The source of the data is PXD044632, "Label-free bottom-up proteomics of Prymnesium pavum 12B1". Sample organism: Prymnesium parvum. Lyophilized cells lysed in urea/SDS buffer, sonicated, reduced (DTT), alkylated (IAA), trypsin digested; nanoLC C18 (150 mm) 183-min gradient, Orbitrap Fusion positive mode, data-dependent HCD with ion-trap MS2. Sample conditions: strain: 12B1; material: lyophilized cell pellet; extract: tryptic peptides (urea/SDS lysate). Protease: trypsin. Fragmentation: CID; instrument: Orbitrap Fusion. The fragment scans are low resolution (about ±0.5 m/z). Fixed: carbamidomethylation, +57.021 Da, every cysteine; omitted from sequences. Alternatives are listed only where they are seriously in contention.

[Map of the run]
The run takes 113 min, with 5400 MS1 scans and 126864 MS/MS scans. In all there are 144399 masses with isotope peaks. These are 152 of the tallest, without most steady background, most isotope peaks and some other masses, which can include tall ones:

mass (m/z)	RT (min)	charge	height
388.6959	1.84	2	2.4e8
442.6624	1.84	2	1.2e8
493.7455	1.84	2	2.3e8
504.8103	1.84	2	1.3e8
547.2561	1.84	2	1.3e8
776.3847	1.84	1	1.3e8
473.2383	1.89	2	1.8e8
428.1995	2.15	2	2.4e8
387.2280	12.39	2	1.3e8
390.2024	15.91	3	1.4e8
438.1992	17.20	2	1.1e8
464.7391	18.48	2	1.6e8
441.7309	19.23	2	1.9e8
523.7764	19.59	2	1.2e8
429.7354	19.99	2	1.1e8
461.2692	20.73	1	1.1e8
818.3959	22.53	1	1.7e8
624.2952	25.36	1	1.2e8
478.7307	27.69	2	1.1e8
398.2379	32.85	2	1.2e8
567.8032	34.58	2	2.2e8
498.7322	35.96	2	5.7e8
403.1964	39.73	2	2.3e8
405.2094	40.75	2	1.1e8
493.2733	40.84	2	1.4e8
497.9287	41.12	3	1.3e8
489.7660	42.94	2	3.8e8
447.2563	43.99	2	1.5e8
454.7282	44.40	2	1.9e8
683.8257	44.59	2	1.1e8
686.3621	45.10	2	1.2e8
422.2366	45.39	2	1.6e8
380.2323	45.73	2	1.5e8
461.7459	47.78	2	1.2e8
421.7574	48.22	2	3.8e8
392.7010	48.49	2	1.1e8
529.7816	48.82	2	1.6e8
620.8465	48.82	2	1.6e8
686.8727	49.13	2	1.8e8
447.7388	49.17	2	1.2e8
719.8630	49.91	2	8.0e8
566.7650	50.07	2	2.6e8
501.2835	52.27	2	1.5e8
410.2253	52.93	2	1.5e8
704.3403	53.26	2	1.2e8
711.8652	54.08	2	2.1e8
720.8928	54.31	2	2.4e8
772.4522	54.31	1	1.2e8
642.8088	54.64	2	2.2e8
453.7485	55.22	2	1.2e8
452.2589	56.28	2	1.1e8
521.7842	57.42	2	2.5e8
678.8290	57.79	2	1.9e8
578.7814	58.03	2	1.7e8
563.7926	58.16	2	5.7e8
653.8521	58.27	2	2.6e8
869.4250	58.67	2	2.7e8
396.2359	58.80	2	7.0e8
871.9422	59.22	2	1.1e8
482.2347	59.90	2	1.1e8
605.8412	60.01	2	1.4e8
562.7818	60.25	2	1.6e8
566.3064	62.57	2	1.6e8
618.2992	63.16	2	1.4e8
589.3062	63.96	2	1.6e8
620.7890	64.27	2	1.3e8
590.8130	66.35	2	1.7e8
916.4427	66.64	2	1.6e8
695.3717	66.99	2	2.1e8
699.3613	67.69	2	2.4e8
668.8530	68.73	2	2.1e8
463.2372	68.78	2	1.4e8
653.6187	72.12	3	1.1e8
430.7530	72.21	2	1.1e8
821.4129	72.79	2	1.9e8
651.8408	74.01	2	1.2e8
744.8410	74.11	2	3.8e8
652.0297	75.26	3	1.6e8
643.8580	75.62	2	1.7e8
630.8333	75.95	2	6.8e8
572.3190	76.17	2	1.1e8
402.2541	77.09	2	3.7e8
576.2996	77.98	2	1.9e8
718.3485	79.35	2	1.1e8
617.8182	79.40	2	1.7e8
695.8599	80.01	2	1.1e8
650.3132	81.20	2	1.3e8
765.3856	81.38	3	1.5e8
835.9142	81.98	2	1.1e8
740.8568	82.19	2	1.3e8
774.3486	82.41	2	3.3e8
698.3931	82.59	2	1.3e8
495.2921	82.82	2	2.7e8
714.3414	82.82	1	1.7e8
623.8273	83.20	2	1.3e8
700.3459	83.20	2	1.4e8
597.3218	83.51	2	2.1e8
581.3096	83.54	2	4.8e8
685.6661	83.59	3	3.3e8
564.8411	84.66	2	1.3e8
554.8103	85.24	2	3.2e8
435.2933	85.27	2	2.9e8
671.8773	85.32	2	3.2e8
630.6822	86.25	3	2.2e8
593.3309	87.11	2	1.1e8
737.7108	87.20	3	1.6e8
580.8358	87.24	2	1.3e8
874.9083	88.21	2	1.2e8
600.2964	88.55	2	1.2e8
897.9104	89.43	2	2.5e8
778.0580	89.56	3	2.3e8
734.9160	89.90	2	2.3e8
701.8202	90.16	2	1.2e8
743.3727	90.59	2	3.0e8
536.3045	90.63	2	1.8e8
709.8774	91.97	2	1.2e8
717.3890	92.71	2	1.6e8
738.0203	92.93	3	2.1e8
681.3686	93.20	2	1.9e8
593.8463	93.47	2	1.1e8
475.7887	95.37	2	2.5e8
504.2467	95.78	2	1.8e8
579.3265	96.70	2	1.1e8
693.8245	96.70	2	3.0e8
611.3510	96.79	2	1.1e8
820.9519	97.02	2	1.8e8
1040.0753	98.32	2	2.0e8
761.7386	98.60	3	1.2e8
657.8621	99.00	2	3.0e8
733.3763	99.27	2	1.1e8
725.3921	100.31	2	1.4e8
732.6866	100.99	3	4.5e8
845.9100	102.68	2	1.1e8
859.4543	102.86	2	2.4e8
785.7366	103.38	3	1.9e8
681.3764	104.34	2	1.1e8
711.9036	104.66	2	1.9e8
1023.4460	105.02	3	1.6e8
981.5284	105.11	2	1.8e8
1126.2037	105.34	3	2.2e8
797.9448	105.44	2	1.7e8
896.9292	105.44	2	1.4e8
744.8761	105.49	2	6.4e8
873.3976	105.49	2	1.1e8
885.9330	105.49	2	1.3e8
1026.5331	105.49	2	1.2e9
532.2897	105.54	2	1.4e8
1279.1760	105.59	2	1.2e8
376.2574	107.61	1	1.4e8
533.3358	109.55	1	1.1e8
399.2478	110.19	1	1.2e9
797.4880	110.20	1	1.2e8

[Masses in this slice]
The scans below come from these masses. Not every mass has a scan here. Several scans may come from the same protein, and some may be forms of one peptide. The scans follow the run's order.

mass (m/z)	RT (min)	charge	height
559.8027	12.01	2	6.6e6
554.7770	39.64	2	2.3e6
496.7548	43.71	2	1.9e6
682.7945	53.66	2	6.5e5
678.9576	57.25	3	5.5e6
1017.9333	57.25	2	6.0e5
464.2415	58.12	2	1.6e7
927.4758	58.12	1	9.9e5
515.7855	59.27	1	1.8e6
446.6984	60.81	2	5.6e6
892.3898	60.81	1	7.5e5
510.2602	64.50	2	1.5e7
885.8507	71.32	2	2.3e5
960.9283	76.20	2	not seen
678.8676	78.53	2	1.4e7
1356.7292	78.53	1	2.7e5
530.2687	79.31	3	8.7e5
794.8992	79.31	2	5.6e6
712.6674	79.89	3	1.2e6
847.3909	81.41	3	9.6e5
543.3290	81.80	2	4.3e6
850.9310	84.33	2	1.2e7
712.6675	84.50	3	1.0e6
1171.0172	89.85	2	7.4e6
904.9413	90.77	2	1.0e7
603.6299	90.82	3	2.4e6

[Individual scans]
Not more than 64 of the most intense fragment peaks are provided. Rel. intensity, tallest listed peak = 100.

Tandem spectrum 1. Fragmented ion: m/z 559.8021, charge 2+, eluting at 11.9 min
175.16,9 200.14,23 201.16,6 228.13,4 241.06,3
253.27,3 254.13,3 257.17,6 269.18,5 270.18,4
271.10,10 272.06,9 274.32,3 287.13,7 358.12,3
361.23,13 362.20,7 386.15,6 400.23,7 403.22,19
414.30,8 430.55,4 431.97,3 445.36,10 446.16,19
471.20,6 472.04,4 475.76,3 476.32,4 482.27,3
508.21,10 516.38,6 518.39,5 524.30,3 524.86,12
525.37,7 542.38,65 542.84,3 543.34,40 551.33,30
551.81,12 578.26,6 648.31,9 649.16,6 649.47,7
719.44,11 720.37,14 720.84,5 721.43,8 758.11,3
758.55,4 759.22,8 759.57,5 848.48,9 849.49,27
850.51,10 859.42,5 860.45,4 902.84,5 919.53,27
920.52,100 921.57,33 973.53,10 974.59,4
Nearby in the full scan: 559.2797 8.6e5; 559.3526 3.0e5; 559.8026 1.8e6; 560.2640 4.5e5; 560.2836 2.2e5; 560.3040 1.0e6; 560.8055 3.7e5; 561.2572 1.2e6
Assignments: 200.14 is b2; 253.27 is b3-H2O; 254.13 is b3-NH3; 271.10 is b3; 361.23 is y3; 400.23 is b4; 471.20 is b5; 476.32 is y4; 525.37 is b6-NH3; 542.38 is b6; 648.31 is y6; 719.44 is y7; 848.48 is y8; 859.42 is b9; 919.53 is y9
Top hit: AKAEAATDTIK
ID confidence: 99%

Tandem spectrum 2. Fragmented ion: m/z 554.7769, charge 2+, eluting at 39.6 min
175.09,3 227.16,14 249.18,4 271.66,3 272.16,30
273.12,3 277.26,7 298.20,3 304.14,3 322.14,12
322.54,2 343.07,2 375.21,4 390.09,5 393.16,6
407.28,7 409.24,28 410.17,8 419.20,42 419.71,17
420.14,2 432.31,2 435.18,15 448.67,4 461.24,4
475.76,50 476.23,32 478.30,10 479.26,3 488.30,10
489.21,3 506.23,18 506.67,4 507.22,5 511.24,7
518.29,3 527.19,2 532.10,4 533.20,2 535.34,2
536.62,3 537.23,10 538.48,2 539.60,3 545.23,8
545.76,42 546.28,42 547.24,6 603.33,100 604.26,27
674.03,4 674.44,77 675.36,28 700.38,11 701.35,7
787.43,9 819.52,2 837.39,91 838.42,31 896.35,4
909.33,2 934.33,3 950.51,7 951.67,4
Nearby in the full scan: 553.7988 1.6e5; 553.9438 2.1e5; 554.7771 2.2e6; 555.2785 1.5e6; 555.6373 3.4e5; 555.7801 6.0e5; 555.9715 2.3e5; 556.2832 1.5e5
Assignments: 175.09 is y1; 272.16 is b3; 304.14 is y2-H2O; 322.14 is y2; 407.28 is a4; 409.24 is y3; 410.17 is y3+i; 419.20 is y7(2+); 435.18 is b4; 475.76 is y8(2+); 478.30 is a5; 488.30 is b5-H2O; 489.21 is b5-H2O+i; 506.23 is b5; 511.24 is y9(2+); 545.23 is b6-H2O; 545.76 is prec-H2O(2+); 603.33 is y5; 604.26 is y5+i; 674.44 is y6; 675.36 is y6+i; 700.38 is b7; 701.35 is b7+i; 787.43 is b8; 837.39 is y7; 838.42 is y7+i; 950.51 is y8; 951.67 is y8+i
Top hit: SAIYAGHSFR
ID confidence: 99%

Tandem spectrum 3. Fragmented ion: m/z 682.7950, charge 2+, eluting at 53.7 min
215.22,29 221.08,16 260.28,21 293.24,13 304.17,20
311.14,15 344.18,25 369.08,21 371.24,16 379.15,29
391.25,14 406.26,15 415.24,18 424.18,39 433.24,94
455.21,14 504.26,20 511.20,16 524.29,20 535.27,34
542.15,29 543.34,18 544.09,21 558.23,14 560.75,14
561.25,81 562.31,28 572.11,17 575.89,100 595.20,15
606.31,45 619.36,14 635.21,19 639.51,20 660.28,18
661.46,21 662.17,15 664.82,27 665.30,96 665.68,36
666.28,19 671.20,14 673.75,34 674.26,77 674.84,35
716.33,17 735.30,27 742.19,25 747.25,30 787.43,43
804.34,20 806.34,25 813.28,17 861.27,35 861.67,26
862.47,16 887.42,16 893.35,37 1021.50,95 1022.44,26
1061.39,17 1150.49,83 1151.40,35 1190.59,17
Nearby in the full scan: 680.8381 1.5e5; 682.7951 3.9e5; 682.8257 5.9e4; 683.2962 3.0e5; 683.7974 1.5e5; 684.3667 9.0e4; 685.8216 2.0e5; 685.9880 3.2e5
Assignments: 215.22 is b2; 304.17 is y2; 344.18 is b3; 415.24 is y3-H2O; 433.24 is y3; 504.26 is b4; 511.20 is y7(2+); 561.25 is y4; 562.31 is y4+i; 575.89 is y8(2+); 674.26 is prec-H2O(2+); 747.25 is y5; 804.34 is b6; 861.27 is y6; 1021.50 is y7; 1022.44 is y7+i; 1061.39 is b8; 1150.49 is y8; 1151.40 is y8+i; 1190.59 is b9
Top hit: TLECNWQEER
ID confidence: 99%

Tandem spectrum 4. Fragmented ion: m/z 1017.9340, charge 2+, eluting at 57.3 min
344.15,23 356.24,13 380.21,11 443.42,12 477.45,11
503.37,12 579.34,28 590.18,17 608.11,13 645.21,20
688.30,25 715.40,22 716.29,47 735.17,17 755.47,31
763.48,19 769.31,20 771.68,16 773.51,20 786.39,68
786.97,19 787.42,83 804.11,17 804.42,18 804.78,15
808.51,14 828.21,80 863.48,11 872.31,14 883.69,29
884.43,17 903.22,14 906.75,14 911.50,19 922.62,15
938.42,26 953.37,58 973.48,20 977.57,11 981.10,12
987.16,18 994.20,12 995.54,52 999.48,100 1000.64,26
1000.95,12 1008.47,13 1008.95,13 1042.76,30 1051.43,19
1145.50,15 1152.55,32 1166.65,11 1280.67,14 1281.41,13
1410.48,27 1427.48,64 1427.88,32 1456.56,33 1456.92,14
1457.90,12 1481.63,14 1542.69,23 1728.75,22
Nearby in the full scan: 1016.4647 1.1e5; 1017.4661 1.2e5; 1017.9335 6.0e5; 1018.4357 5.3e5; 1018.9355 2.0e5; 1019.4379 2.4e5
Assignments: 380.21 is b3; 579.34 is y5; 590.18 is b5-H2O; 608.11 is b5; 755.47 is b6; 808.51 is y7; 828.21 is y14(2+); 883.69 is b7; 922.62 is y8; 1008.95 is prec-H2O(2+); 1051.43 is y9; 1152.55 is y10; 1280.67 is y11; 1427.48 is y12; 1456.56 is b12; 1542.69 is y13; 1728.75 is b15
Top hit: TYDLDFKTENNDGSQCK
ID confidence: 99%

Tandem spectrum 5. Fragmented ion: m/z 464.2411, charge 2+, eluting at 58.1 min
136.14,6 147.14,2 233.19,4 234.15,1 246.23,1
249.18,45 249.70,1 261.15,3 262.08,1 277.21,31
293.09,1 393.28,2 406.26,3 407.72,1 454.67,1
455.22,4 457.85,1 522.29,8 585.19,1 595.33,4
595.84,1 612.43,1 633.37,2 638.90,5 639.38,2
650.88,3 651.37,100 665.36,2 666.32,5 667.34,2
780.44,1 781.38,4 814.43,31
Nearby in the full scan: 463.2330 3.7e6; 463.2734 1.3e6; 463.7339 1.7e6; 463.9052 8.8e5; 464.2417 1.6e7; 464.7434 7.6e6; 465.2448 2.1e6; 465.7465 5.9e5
Assignments: 136.14 is immonium Y; 147.14 is y1; 246.23 is y2; 249.18 is a2; 277.21 is b2; 393.28 is y3; 406.26 is b3; 455.22 is prec-H2O(2+); 522.29 is y4; 651.37 is y5; 665.36 is b5-NH3; 781.38 is b6; 814.43 is y6
Top hit: IYEEFVK
ID confidence: 99%

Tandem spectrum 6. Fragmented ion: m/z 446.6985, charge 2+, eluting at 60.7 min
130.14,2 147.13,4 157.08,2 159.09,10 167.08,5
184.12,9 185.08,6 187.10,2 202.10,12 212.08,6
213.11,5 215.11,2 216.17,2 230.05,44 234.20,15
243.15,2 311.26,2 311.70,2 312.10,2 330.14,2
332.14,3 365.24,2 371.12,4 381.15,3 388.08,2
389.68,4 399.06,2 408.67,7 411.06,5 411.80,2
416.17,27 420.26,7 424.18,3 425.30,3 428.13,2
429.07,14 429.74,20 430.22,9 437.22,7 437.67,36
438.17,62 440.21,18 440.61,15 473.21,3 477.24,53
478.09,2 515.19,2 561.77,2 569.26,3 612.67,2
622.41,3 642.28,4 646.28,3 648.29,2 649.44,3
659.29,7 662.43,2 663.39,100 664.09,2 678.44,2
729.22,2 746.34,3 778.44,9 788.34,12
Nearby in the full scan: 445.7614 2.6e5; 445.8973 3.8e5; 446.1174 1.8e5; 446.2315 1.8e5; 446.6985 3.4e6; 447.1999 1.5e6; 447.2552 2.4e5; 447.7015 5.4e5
Assignments: 130.14 is y1-NH3; 147.13 is y1; 159.09 is immonium W; 202.10 is a2; 212.08 is b2-H2O; 230.05 is b2; 234.20 is y2; 389.68 is y6(2+); 399.06 is b3-NH3; 416.17 is b3; 420.26 is y3; 437.67 is prec-H2O(2+); 473.21 is b4; 477.24 is y4; 478.09 is y4+i; 642.28 is b5-NH3; 646.28 is y5-NH3; 659.29 is b5; 663.39 is y5; 729.22 is b6-NH3; 746.34 is b6; 778.44 is y6
Top hit: NDWGWSK
ID confidence: 99%

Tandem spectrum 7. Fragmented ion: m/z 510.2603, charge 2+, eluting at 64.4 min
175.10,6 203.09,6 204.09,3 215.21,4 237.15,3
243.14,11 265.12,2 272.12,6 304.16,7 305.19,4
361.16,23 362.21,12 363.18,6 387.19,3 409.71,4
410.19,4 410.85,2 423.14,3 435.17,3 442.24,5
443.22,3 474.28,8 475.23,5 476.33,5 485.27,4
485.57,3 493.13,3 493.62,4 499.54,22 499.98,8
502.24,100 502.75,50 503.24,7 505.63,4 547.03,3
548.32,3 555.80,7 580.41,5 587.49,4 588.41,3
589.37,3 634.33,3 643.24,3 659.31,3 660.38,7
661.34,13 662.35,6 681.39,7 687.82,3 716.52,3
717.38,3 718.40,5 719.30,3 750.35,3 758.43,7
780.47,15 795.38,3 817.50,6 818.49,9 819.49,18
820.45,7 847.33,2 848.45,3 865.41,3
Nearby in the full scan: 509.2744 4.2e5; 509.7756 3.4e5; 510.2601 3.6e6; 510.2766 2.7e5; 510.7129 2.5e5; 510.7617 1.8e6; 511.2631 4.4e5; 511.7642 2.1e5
Assignments: 203.09 is b2; 361.16 is y3; 474.28 is y4; 502.24 is prec-NH3(2+); 659.31 is b6; 817.50 is y7
Top hit: AMTELLGER
ID confidence: 99%

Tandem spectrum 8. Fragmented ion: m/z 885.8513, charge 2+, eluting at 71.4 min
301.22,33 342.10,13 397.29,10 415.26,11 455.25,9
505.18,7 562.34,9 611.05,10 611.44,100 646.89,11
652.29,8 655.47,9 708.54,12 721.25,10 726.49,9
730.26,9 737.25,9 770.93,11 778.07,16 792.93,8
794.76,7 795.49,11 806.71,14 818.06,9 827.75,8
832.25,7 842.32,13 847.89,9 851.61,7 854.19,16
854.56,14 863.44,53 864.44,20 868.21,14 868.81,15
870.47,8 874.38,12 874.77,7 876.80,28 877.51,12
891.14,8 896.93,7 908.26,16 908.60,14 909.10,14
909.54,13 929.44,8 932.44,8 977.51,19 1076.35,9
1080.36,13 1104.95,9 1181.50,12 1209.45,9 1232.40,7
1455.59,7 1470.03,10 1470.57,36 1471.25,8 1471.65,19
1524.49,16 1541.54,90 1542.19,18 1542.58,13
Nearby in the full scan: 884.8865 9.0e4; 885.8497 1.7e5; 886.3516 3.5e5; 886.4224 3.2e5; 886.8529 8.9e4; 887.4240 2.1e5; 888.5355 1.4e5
Assignments: 301.22 is y3; 505.18 is y5; 562.34 is y6; 863.44 is y9; 864.44 is y9+i; 876.80 is prec-H2O(2+); 891.14 is b8-NH3; 908.26 is b8; 1076.35 is y11; 1080.36 is b10; 1181.50 is a11; 1209.45 is b11; 1470.57 is b14; 1524.49 is b15-NH3; 1541.54 is b15
Top hit: YGQDACNVGDEGGFAPN
ID confidence: 99%

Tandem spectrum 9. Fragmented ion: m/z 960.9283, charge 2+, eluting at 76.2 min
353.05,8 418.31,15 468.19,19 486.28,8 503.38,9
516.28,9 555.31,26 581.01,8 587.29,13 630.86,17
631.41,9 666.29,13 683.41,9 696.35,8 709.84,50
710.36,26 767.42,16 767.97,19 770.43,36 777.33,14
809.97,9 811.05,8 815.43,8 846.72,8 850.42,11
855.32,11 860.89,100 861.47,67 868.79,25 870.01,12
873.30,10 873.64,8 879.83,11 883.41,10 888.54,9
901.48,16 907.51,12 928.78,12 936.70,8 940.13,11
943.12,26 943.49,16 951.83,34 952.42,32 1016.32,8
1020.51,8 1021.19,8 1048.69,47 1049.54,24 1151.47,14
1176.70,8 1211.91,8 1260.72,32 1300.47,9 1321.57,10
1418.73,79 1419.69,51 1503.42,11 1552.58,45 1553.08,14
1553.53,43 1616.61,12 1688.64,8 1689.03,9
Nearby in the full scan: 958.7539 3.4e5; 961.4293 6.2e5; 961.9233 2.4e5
Assignments: 418.31 is y4; 486.28 is b5-NH3; 555.31 is y5; 666.29 is y6-NH3; 683.41 is y6; 709.84 is y12(2+); 767.42 is y13(2+); 770.43 is y7; 855.32 is b8-H2O; 873.30 is b8; 901.48 is y8; 951.83 is prec-H2O(2+); 1020.51 is b9; 1048.69 is y9; 1049.54 is y9+i; 1151.47 is b10; 1321.57 is y11; 1418.73 is y12; 1419.69 is y12+i; 1616.61 is b14
Top hit: ANSDDPCLFMSQHLASK
ID confidence: 99%

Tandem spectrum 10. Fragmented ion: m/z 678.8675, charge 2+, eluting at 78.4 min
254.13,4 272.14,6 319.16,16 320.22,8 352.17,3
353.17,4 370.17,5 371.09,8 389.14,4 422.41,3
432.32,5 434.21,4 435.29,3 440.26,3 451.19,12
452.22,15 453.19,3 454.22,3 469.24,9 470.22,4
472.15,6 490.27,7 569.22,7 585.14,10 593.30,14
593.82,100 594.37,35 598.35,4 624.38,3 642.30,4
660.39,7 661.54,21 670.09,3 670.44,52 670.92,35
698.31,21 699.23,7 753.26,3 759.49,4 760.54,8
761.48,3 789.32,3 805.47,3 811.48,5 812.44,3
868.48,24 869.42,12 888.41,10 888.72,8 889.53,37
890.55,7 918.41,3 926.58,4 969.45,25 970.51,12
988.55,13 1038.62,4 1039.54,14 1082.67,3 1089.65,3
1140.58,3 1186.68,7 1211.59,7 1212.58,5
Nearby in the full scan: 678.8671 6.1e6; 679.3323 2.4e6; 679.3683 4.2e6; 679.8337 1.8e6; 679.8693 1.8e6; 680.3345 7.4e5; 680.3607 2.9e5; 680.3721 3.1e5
Assignments: 319.16 is y3; 352.17 is b4-H2O; 353.17 is b4-NH3; 370.17 is b4; 432.32 is y4; 451.19 is b5-H2O; 452.22 is b5-NH3; 453.19 is b5-NH3+i; 469.24 is b5; 593.82 is y11(2+); 598.35 is b6; 642.30 is y6-H2O; 660.39 is y6; 759.49 is y7; 888.41 is y8; 969.45 is y9-H2O; 970.51 is y9-H2O+i; 1038.62 is b10
Top hit: GNPTVEVDLITAK
ID confidence: 99%

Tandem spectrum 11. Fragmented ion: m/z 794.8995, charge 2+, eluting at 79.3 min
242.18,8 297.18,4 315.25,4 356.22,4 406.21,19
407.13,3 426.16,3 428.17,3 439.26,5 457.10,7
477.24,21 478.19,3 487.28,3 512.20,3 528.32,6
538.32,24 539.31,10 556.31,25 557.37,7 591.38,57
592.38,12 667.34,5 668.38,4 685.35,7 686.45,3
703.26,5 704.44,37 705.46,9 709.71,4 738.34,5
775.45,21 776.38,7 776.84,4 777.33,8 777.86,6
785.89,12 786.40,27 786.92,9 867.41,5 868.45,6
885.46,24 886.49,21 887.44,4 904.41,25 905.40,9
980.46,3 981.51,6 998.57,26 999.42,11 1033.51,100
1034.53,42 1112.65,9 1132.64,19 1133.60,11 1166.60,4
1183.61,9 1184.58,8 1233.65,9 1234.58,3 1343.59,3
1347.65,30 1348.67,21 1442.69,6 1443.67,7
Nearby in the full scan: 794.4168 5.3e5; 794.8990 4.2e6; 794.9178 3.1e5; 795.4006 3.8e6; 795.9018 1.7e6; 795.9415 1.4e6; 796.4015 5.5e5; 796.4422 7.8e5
Assignments: 242.18 is b2; 356.22 is b3; 406.21 is y3; 407.13 is y3+i; 439.26 is b4-H2O; 477.24 is y4; 478.19 is y4+i; 528.32 is a5; 538.32 is b5-H2O; 556.31 is b5; 557.37 is b5+i; 591.38 is y5; 592.38 is y5+i; 667.34 is b6-H2O; 685.35 is b6; 704.44 is y6; 705.46 is y6+i; 738.34 is y13(2+); 775.45 is y7; 776.38 is y7+i; 785.89 is prec-H2O(2+); 867.41 is b8-H2O; 868.45 is b8-NH3; 885.46 is b8; 904.41 is y8; 905.40 is y8+i; 980.46 is b9-H2O; 981.51 is b9-NH3; 998.57 is b9; 999.42 is b9+i; 1033.51 is y9; 1034.53 is y9+i; 1112.65 is b10; 1132.64 is y10; 1133.60 is y10+i; 1166.60 is b11-NH3; 1183.61 is b11; 1184.58 is b11+i; 1233.65 is y11; 1234.58 is y11+i; 1343.59 is b12; 1347.65 is y12; 1348.67 is y12+i; 1442.69 is b13
Top hit: IQNTVEEAINACVK
ID confidence: 99%

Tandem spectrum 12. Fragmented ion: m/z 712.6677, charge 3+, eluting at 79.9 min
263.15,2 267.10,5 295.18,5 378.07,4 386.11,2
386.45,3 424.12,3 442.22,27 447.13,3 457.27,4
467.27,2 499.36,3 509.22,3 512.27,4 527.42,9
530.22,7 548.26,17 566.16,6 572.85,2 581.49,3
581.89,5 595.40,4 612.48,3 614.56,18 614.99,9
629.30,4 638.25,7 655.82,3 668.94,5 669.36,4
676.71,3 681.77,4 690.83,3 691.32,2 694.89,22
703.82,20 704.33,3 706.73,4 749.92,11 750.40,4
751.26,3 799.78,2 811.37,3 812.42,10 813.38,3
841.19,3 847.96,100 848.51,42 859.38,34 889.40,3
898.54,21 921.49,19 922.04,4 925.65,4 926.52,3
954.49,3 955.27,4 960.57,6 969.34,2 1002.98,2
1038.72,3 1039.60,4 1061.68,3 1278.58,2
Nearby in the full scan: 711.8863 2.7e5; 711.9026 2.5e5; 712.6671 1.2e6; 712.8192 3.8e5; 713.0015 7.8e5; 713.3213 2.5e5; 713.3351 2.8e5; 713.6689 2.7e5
Assignments: 267.10 is a2; 295.18 is b2; 442.22 is b3; 527.42 is y11(2+); 595.40 is y6-H2O; 614.99 is y18(3+); 638.25 is b5; 749.92 is y15(2+); 847.96 is y17(2+); 921.49 is y18(2+); 954.49 is y10; 969.34 is b8
Top hit: MYM(+15.99)PVPSFNVINGGSHAGNK
ID confidence: 98%

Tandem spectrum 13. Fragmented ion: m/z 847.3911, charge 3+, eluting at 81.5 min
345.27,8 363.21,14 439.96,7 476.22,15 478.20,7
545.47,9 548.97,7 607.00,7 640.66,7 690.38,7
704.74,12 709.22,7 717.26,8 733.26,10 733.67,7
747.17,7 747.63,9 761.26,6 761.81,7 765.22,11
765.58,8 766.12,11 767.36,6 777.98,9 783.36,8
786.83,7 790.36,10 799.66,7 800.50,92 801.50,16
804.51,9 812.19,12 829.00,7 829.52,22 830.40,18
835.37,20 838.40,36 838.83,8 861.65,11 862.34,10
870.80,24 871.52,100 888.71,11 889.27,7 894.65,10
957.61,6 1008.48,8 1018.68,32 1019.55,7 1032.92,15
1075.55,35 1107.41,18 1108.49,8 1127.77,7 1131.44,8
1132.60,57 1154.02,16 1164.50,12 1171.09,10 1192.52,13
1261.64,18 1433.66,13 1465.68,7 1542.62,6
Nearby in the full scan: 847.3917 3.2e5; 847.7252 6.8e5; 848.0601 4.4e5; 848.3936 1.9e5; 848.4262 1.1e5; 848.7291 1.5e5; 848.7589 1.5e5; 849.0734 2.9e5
Assignments: 363.21 is y3 or b3; 476.22 is y4; 704.74 is b13(2+); 733.26 is b14(2+); 761.81 is b15(2+); 783.36 is y7-NH3; 800.50 is y7; 801.50 is y7+i; 835.37 is b16(2+); 862.34 is b17-NH3(2+) or b17-H2O(2+); 870.80 is b17(2+); 871.52 is y8; 1008.48 is b9; 1018.68 is y9; 1019.55 is y9+i; 1032.92 is b20(2+); 1075.55 is y10; 1107.41 is b10; 1108.49 is b10+i; 1132.60 is y11; 1154.02 is b22(2+); 1164.50 is b11; 1171.09 is y22(2+); 1261.64 is y12; 1433.66 is y14; 1465.68 is b14
Top hit: AKYGQDACNVGDEGGFAPNILESK
ID confidence: 99%

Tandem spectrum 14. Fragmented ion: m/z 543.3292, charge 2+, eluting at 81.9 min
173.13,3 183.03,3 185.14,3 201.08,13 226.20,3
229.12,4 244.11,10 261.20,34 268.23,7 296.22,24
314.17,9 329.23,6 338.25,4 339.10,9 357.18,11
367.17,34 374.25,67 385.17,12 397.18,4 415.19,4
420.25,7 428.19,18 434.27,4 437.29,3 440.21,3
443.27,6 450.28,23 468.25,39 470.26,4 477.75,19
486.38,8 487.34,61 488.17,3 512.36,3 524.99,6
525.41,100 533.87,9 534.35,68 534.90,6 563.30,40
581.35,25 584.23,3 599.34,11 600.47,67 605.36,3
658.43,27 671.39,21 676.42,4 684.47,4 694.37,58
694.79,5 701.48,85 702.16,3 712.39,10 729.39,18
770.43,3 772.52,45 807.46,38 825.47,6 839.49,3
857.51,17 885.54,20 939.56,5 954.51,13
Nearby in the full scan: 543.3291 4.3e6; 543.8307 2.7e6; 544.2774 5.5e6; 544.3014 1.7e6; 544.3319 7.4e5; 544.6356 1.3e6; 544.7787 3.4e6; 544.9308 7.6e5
Assignments: 185.14 is b2; 357.18 is y3; 367.17 is b4-H2O; 385.17 is b4; 428.19 is y4; 468.25 is b5-H2O; 486.38 is b5; 512.36 is y5-NH3; 534.35 is prec-H2O(2+); 600.47 is y6; 658.43 is b7; 684.47 is y7-NH3; 701.48 is y7; 729.39 is b8; 939.56 is b10; 954.51 is y10-H2O
Top hit: LAVTTATAPLK
ID confidence: 98%

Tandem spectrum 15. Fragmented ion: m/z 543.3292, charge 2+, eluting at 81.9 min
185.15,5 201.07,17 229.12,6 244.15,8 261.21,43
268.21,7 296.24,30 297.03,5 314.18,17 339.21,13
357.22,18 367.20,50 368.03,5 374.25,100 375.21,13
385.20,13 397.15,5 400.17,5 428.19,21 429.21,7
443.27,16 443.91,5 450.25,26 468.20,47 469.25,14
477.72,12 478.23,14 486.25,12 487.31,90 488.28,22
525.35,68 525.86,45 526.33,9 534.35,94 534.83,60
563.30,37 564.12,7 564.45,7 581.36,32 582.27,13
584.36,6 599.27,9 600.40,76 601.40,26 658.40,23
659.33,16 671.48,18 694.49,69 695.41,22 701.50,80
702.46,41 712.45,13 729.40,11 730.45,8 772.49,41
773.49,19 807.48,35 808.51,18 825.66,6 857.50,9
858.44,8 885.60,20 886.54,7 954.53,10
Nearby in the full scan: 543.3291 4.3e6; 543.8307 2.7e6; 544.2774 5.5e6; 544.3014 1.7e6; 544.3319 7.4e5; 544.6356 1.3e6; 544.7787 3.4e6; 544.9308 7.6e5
Same precursor as scan 14 and at about the same time. Recurring here: that scan's b4, b5, b7, b8, y3, y4, y6 and y7.
Assignments: 185.15 is b2; 339.21 is y3-H2O; 357.22 is y3; 367.20 is b4-H2O; 368.03 is b4-H2O+i; 385.20 is b4; 428.19 is y4; 429.21 is y4+i; 468.20 is b5-H2O; 469.25 is b5-H2O+i; 486.25 is b5; 534.35 is prec-H2O(2+); 600.40 is y6; 601.40 is y6+i; 658.40 is b7; 701.50 is y7; 702.46 is y7+i; 729.40 is b8; 954.53 is y10-H2O
Top hit: LAVTTATAPLK
ID confidence: 95%

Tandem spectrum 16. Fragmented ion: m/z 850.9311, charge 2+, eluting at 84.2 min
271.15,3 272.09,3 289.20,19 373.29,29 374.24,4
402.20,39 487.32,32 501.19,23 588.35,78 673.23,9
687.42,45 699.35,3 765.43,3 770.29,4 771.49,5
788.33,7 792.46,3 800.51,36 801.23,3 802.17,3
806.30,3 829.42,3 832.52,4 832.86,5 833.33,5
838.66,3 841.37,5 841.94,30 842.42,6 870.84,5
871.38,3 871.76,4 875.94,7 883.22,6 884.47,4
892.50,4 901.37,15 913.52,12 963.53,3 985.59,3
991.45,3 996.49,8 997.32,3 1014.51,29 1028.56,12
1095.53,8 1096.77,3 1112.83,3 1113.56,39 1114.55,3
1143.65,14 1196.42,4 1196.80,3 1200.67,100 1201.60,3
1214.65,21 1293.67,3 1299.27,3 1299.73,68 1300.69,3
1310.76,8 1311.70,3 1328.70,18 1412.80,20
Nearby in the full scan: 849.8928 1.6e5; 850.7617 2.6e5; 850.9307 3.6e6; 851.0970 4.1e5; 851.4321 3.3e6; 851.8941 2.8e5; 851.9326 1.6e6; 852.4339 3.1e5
Assignments: 271.15 is b2-H2O; 272.09 is b2-NH3; 289.20 is b2; 373.29 is y3; 402.20 is b3; 487.32 is y4; 501.19 is b4; 588.35 is y5; 673.23 is b6; 687.42 is y6; 770.29 is b7-H2O; 788.33 is b7; 800.51 is y7; 841.94 is prec-H2O(2+); 901.37 is b8; 913.52 is y8; 996.49 is b9-H2O; 997.32 is b9-H2O+i; 1014.51 is b9; 1028.56 is y9; 1095.53 is b10-H2O; 1113.56 is b10; 1114.55 is b10+i; 1143.65 is y10; 1200.67 is y11; 1201.60 is y11+i; 1214.65 is b11; 1299.73 is y12; 1310.76 is b12-H2O; 1328.70 is b12; 1412.80 is y13
Top hit: CQIVGDDLLVTNPTR
ID confidence: 99%

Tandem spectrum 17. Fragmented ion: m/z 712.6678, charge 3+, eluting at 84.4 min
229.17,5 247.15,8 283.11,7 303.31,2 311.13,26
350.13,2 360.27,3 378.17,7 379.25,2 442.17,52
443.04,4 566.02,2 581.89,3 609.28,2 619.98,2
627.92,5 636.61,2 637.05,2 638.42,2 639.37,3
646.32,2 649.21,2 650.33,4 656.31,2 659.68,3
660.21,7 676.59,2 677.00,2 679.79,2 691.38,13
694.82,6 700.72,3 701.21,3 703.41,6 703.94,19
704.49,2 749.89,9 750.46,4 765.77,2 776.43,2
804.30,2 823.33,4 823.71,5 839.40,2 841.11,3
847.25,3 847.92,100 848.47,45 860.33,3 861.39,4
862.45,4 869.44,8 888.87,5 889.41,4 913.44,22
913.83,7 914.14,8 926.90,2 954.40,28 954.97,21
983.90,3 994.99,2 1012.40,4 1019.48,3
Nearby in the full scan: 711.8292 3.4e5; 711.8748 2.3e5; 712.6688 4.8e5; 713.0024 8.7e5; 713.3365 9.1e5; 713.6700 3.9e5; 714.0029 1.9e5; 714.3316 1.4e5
Same precursor as scan 12, but 5 min later. A modification may sit on another residue here, which would move the fragments between the two sites. Shared peaks include that scan's b3, b5, y10, y15(2+) and y17(2+).
Assignments: 283.11 is a2; 311.13 is b2; 442.17 is b3; 443.04 is b3+i; 638.42 is b5; 749.89 is y15(2+); 847.92 is y17(2+); 913.44 is y18(2+); 954.40 is y10; 994.99 is y19(2+)
Top hit: M(+15.99)YMPVPSFNVINGGSHAGNK
ID confidence: 90%

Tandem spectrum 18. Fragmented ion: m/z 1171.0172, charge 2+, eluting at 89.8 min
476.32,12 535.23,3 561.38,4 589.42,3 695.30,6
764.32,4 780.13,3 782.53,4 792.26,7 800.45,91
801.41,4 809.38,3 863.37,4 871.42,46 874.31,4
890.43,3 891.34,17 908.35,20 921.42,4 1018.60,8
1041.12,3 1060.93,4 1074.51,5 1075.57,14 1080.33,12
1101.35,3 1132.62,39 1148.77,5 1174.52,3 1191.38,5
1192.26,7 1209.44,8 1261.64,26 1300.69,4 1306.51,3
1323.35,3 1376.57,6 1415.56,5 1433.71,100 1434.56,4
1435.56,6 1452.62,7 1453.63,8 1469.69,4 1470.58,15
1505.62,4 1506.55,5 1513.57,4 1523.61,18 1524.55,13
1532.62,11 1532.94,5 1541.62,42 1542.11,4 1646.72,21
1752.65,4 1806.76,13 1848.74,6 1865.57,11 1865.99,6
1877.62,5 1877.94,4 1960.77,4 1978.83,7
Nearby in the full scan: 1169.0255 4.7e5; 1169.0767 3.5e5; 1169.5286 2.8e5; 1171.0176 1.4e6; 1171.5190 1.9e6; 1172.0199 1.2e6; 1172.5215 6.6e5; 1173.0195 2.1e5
Against scan 13, this peptide measures about 199.13 Da lighter. Shared peaks include scan 13's y4, y7, y8, y9, y10, y11, y12 and y14. Moved by the same mass: that scan's b9 to 809.38 (b7 here), b10 to 908.35 (b8 here).
Assignments: 476.32 is y4; 535.23 is b5; 589.42 is y5; 695.30 is b6; 782.53 is y7-H2O; 792.26 is b7-NH3; 800.45 is y7; 801.41 is y7+i; 809.38 is b7; 871.42 is y8; 890.43 is b8-H2O; 891.34 is b8-NH3; 908.35 is b8; 1018.60 is y9; 1060.93 is y20(2+); 1075.57 is y10; 1080.33 is b10; 1132.62 is y11; 1191.38 is b11-H2O; 1209.44 is b11; 1261.64 is y12; 1306.51 is b13-NH3; 1323.35 is b13; 1376.57 is y13; 1433.71 is y14; 1434.56 is y14+i; 1452.62 is b14-H2O; 1453.63 is b14-NH3; 1470.58 is b14; 1513.57 is a15; 1523.61 is b15-H2O; 1532.62 is y15; 1541.62 is b15; 1646.72 is y16; 1752.65 is b17; 1806.76 is y17; 1848.74 is b18-NH3; 1877.94 is y18; 1960.77 is b19-H2O; 1978.83 is b19
Top hit: YGQDACNVGDEGGFAPNILESK
ID confidence: 99%

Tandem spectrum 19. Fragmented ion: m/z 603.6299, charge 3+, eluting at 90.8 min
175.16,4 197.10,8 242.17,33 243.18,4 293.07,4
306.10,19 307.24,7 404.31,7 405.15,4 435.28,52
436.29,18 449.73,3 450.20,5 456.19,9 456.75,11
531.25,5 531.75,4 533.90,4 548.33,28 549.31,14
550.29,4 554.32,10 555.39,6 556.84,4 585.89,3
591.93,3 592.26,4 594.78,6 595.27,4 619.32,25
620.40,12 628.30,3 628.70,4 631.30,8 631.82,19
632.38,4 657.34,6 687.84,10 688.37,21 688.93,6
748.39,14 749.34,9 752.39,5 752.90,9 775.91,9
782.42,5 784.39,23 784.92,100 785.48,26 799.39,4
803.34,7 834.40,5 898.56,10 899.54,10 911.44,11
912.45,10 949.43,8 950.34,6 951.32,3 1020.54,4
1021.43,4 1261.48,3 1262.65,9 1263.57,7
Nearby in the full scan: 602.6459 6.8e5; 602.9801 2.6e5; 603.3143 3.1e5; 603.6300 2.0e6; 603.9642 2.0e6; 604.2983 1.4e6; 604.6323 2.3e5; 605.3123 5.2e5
Assignments: 175.16 is y1; 242.17 is b3; 306.10 is y2; 435.28 is y3; 436.29 is y3+i; 449.73 is b11(2+); 456.19 is y7(2+); 548.33 is y4; 554.32 is b7; 619.32 is y5; 620.40 is y5+i; 628.30 is y11(2+); 631.30 is b14(2+); 687.84 is b15(2+); 748.39 is y6; 752.39 is b16(2+); 784.39 is y15(2+); 799.39 is b10; 898.56 is b11; 911.44 is y7
Top hit: AAVPSGASTGVYEALEMR
ID confidence: 99%

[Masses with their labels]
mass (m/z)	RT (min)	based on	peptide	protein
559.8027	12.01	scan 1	AKAEAATDTIK	phosphopyruvate hydratase (A0AB34IZ43)
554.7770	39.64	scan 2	SAIYAGHSFR	phosphopyruvate hydratase (A0AB34IZ43)
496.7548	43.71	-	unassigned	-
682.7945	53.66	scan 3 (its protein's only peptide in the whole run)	TLECNWQEER	Uncharacterized protein (A0AB34IY70) (rests on one peptide)
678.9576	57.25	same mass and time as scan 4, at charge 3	TYDLDFKTENNDGSQCK	phosphopyruvate hydratase (A0AB34IZ43)
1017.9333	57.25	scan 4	TYDLDFKTENNDGSQCK	phosphopyruvate hydratase (A0AB34IZ43)
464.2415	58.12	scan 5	IYEEFVK	phosphopyruvate hydratase (A0AB34IZ43)
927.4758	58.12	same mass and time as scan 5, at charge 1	IYEEFVK	phosphopyruvate hydratase (A0AB34IZ43)
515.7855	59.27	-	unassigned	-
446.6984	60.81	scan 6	NDWGWSK	phosphopyruvate hydratase (A0AB34IZ43)
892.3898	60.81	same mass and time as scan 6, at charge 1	NDWGWSK	phosphopyruvate hydratase (A0AB34IZ43)
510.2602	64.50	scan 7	AMTELLGER	phosphopyruvate hydratase (A0AB34IZ43)
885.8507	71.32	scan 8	YGQDACNVGDEGGFAPN	phosphopyruvate hydratase (A0AB34IZ43)
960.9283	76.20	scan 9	ANSDDPCLFMSQHLASK	phosphopyruvate hydratase (A0AB34IZ43)
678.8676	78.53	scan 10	GNPTVEVDLITAK	phosphopyruvate hydratase (A0AB34IZ43)
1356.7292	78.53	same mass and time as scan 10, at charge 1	GNPTVEVDLITAK	phosphopyruvate hydratase (A0AB34IZ43)
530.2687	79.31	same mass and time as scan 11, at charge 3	IQNTVEEAINACVK	phosphopyruvate hydratase (A0AB34IZ43)
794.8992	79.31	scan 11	IQNTVEEAINACVK	phosphopyruvate hydratase (A0AB34IZ43)
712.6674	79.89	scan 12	MYM(+15.99)PVPSFNVINGGSHAGNK	phosphopyruvate hydratase (A0AB34IZ43)
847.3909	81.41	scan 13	AKYGQDACNVGDEGGFAPNILESK	phosphopyruvate hydratase (A0AB34IZ43)
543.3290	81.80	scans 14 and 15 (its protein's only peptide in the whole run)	LAVTTATAPLK	Uncharacterized protein (A0AB34IRJ4) (rests on one peptide)
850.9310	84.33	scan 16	CQIVGDDLLVTNPTR	phosphopyruvate hydratase (A0AB34IZ43)
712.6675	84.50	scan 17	M(+15.99)YMPVPSFNVINGGSHAGNK	phosphopyruvate hydratase (A0AB34IZ43)
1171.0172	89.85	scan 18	YGQDACNVGDEGGFAPNILESK	phosphopyruvate hydratase (A0AB34IZ43)
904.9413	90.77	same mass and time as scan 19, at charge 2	AAVPSGASTGVYEALEMR	phosphopyruvate hydratase (A0AB34IZ43)
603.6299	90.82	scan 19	AAVPSGASTGVYEALEMR	phosphopyruvate hydratase (A0AB34IZ43)

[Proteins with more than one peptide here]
- Scans 1, 2, 4, 5, 6, 7, 8, 9, 10, 11, 12, 13, 16, 17, 18 and 19: 15 peptides of phosphopyruvate hydratase (AB1Y20_006690, A0AB34IZ43). These scans cover residues 15-56, 68-80, 86-103, 154-160, 202-221, 257-280, 317-333, 341-347, 368-391 and 484-493 of its 498 residues.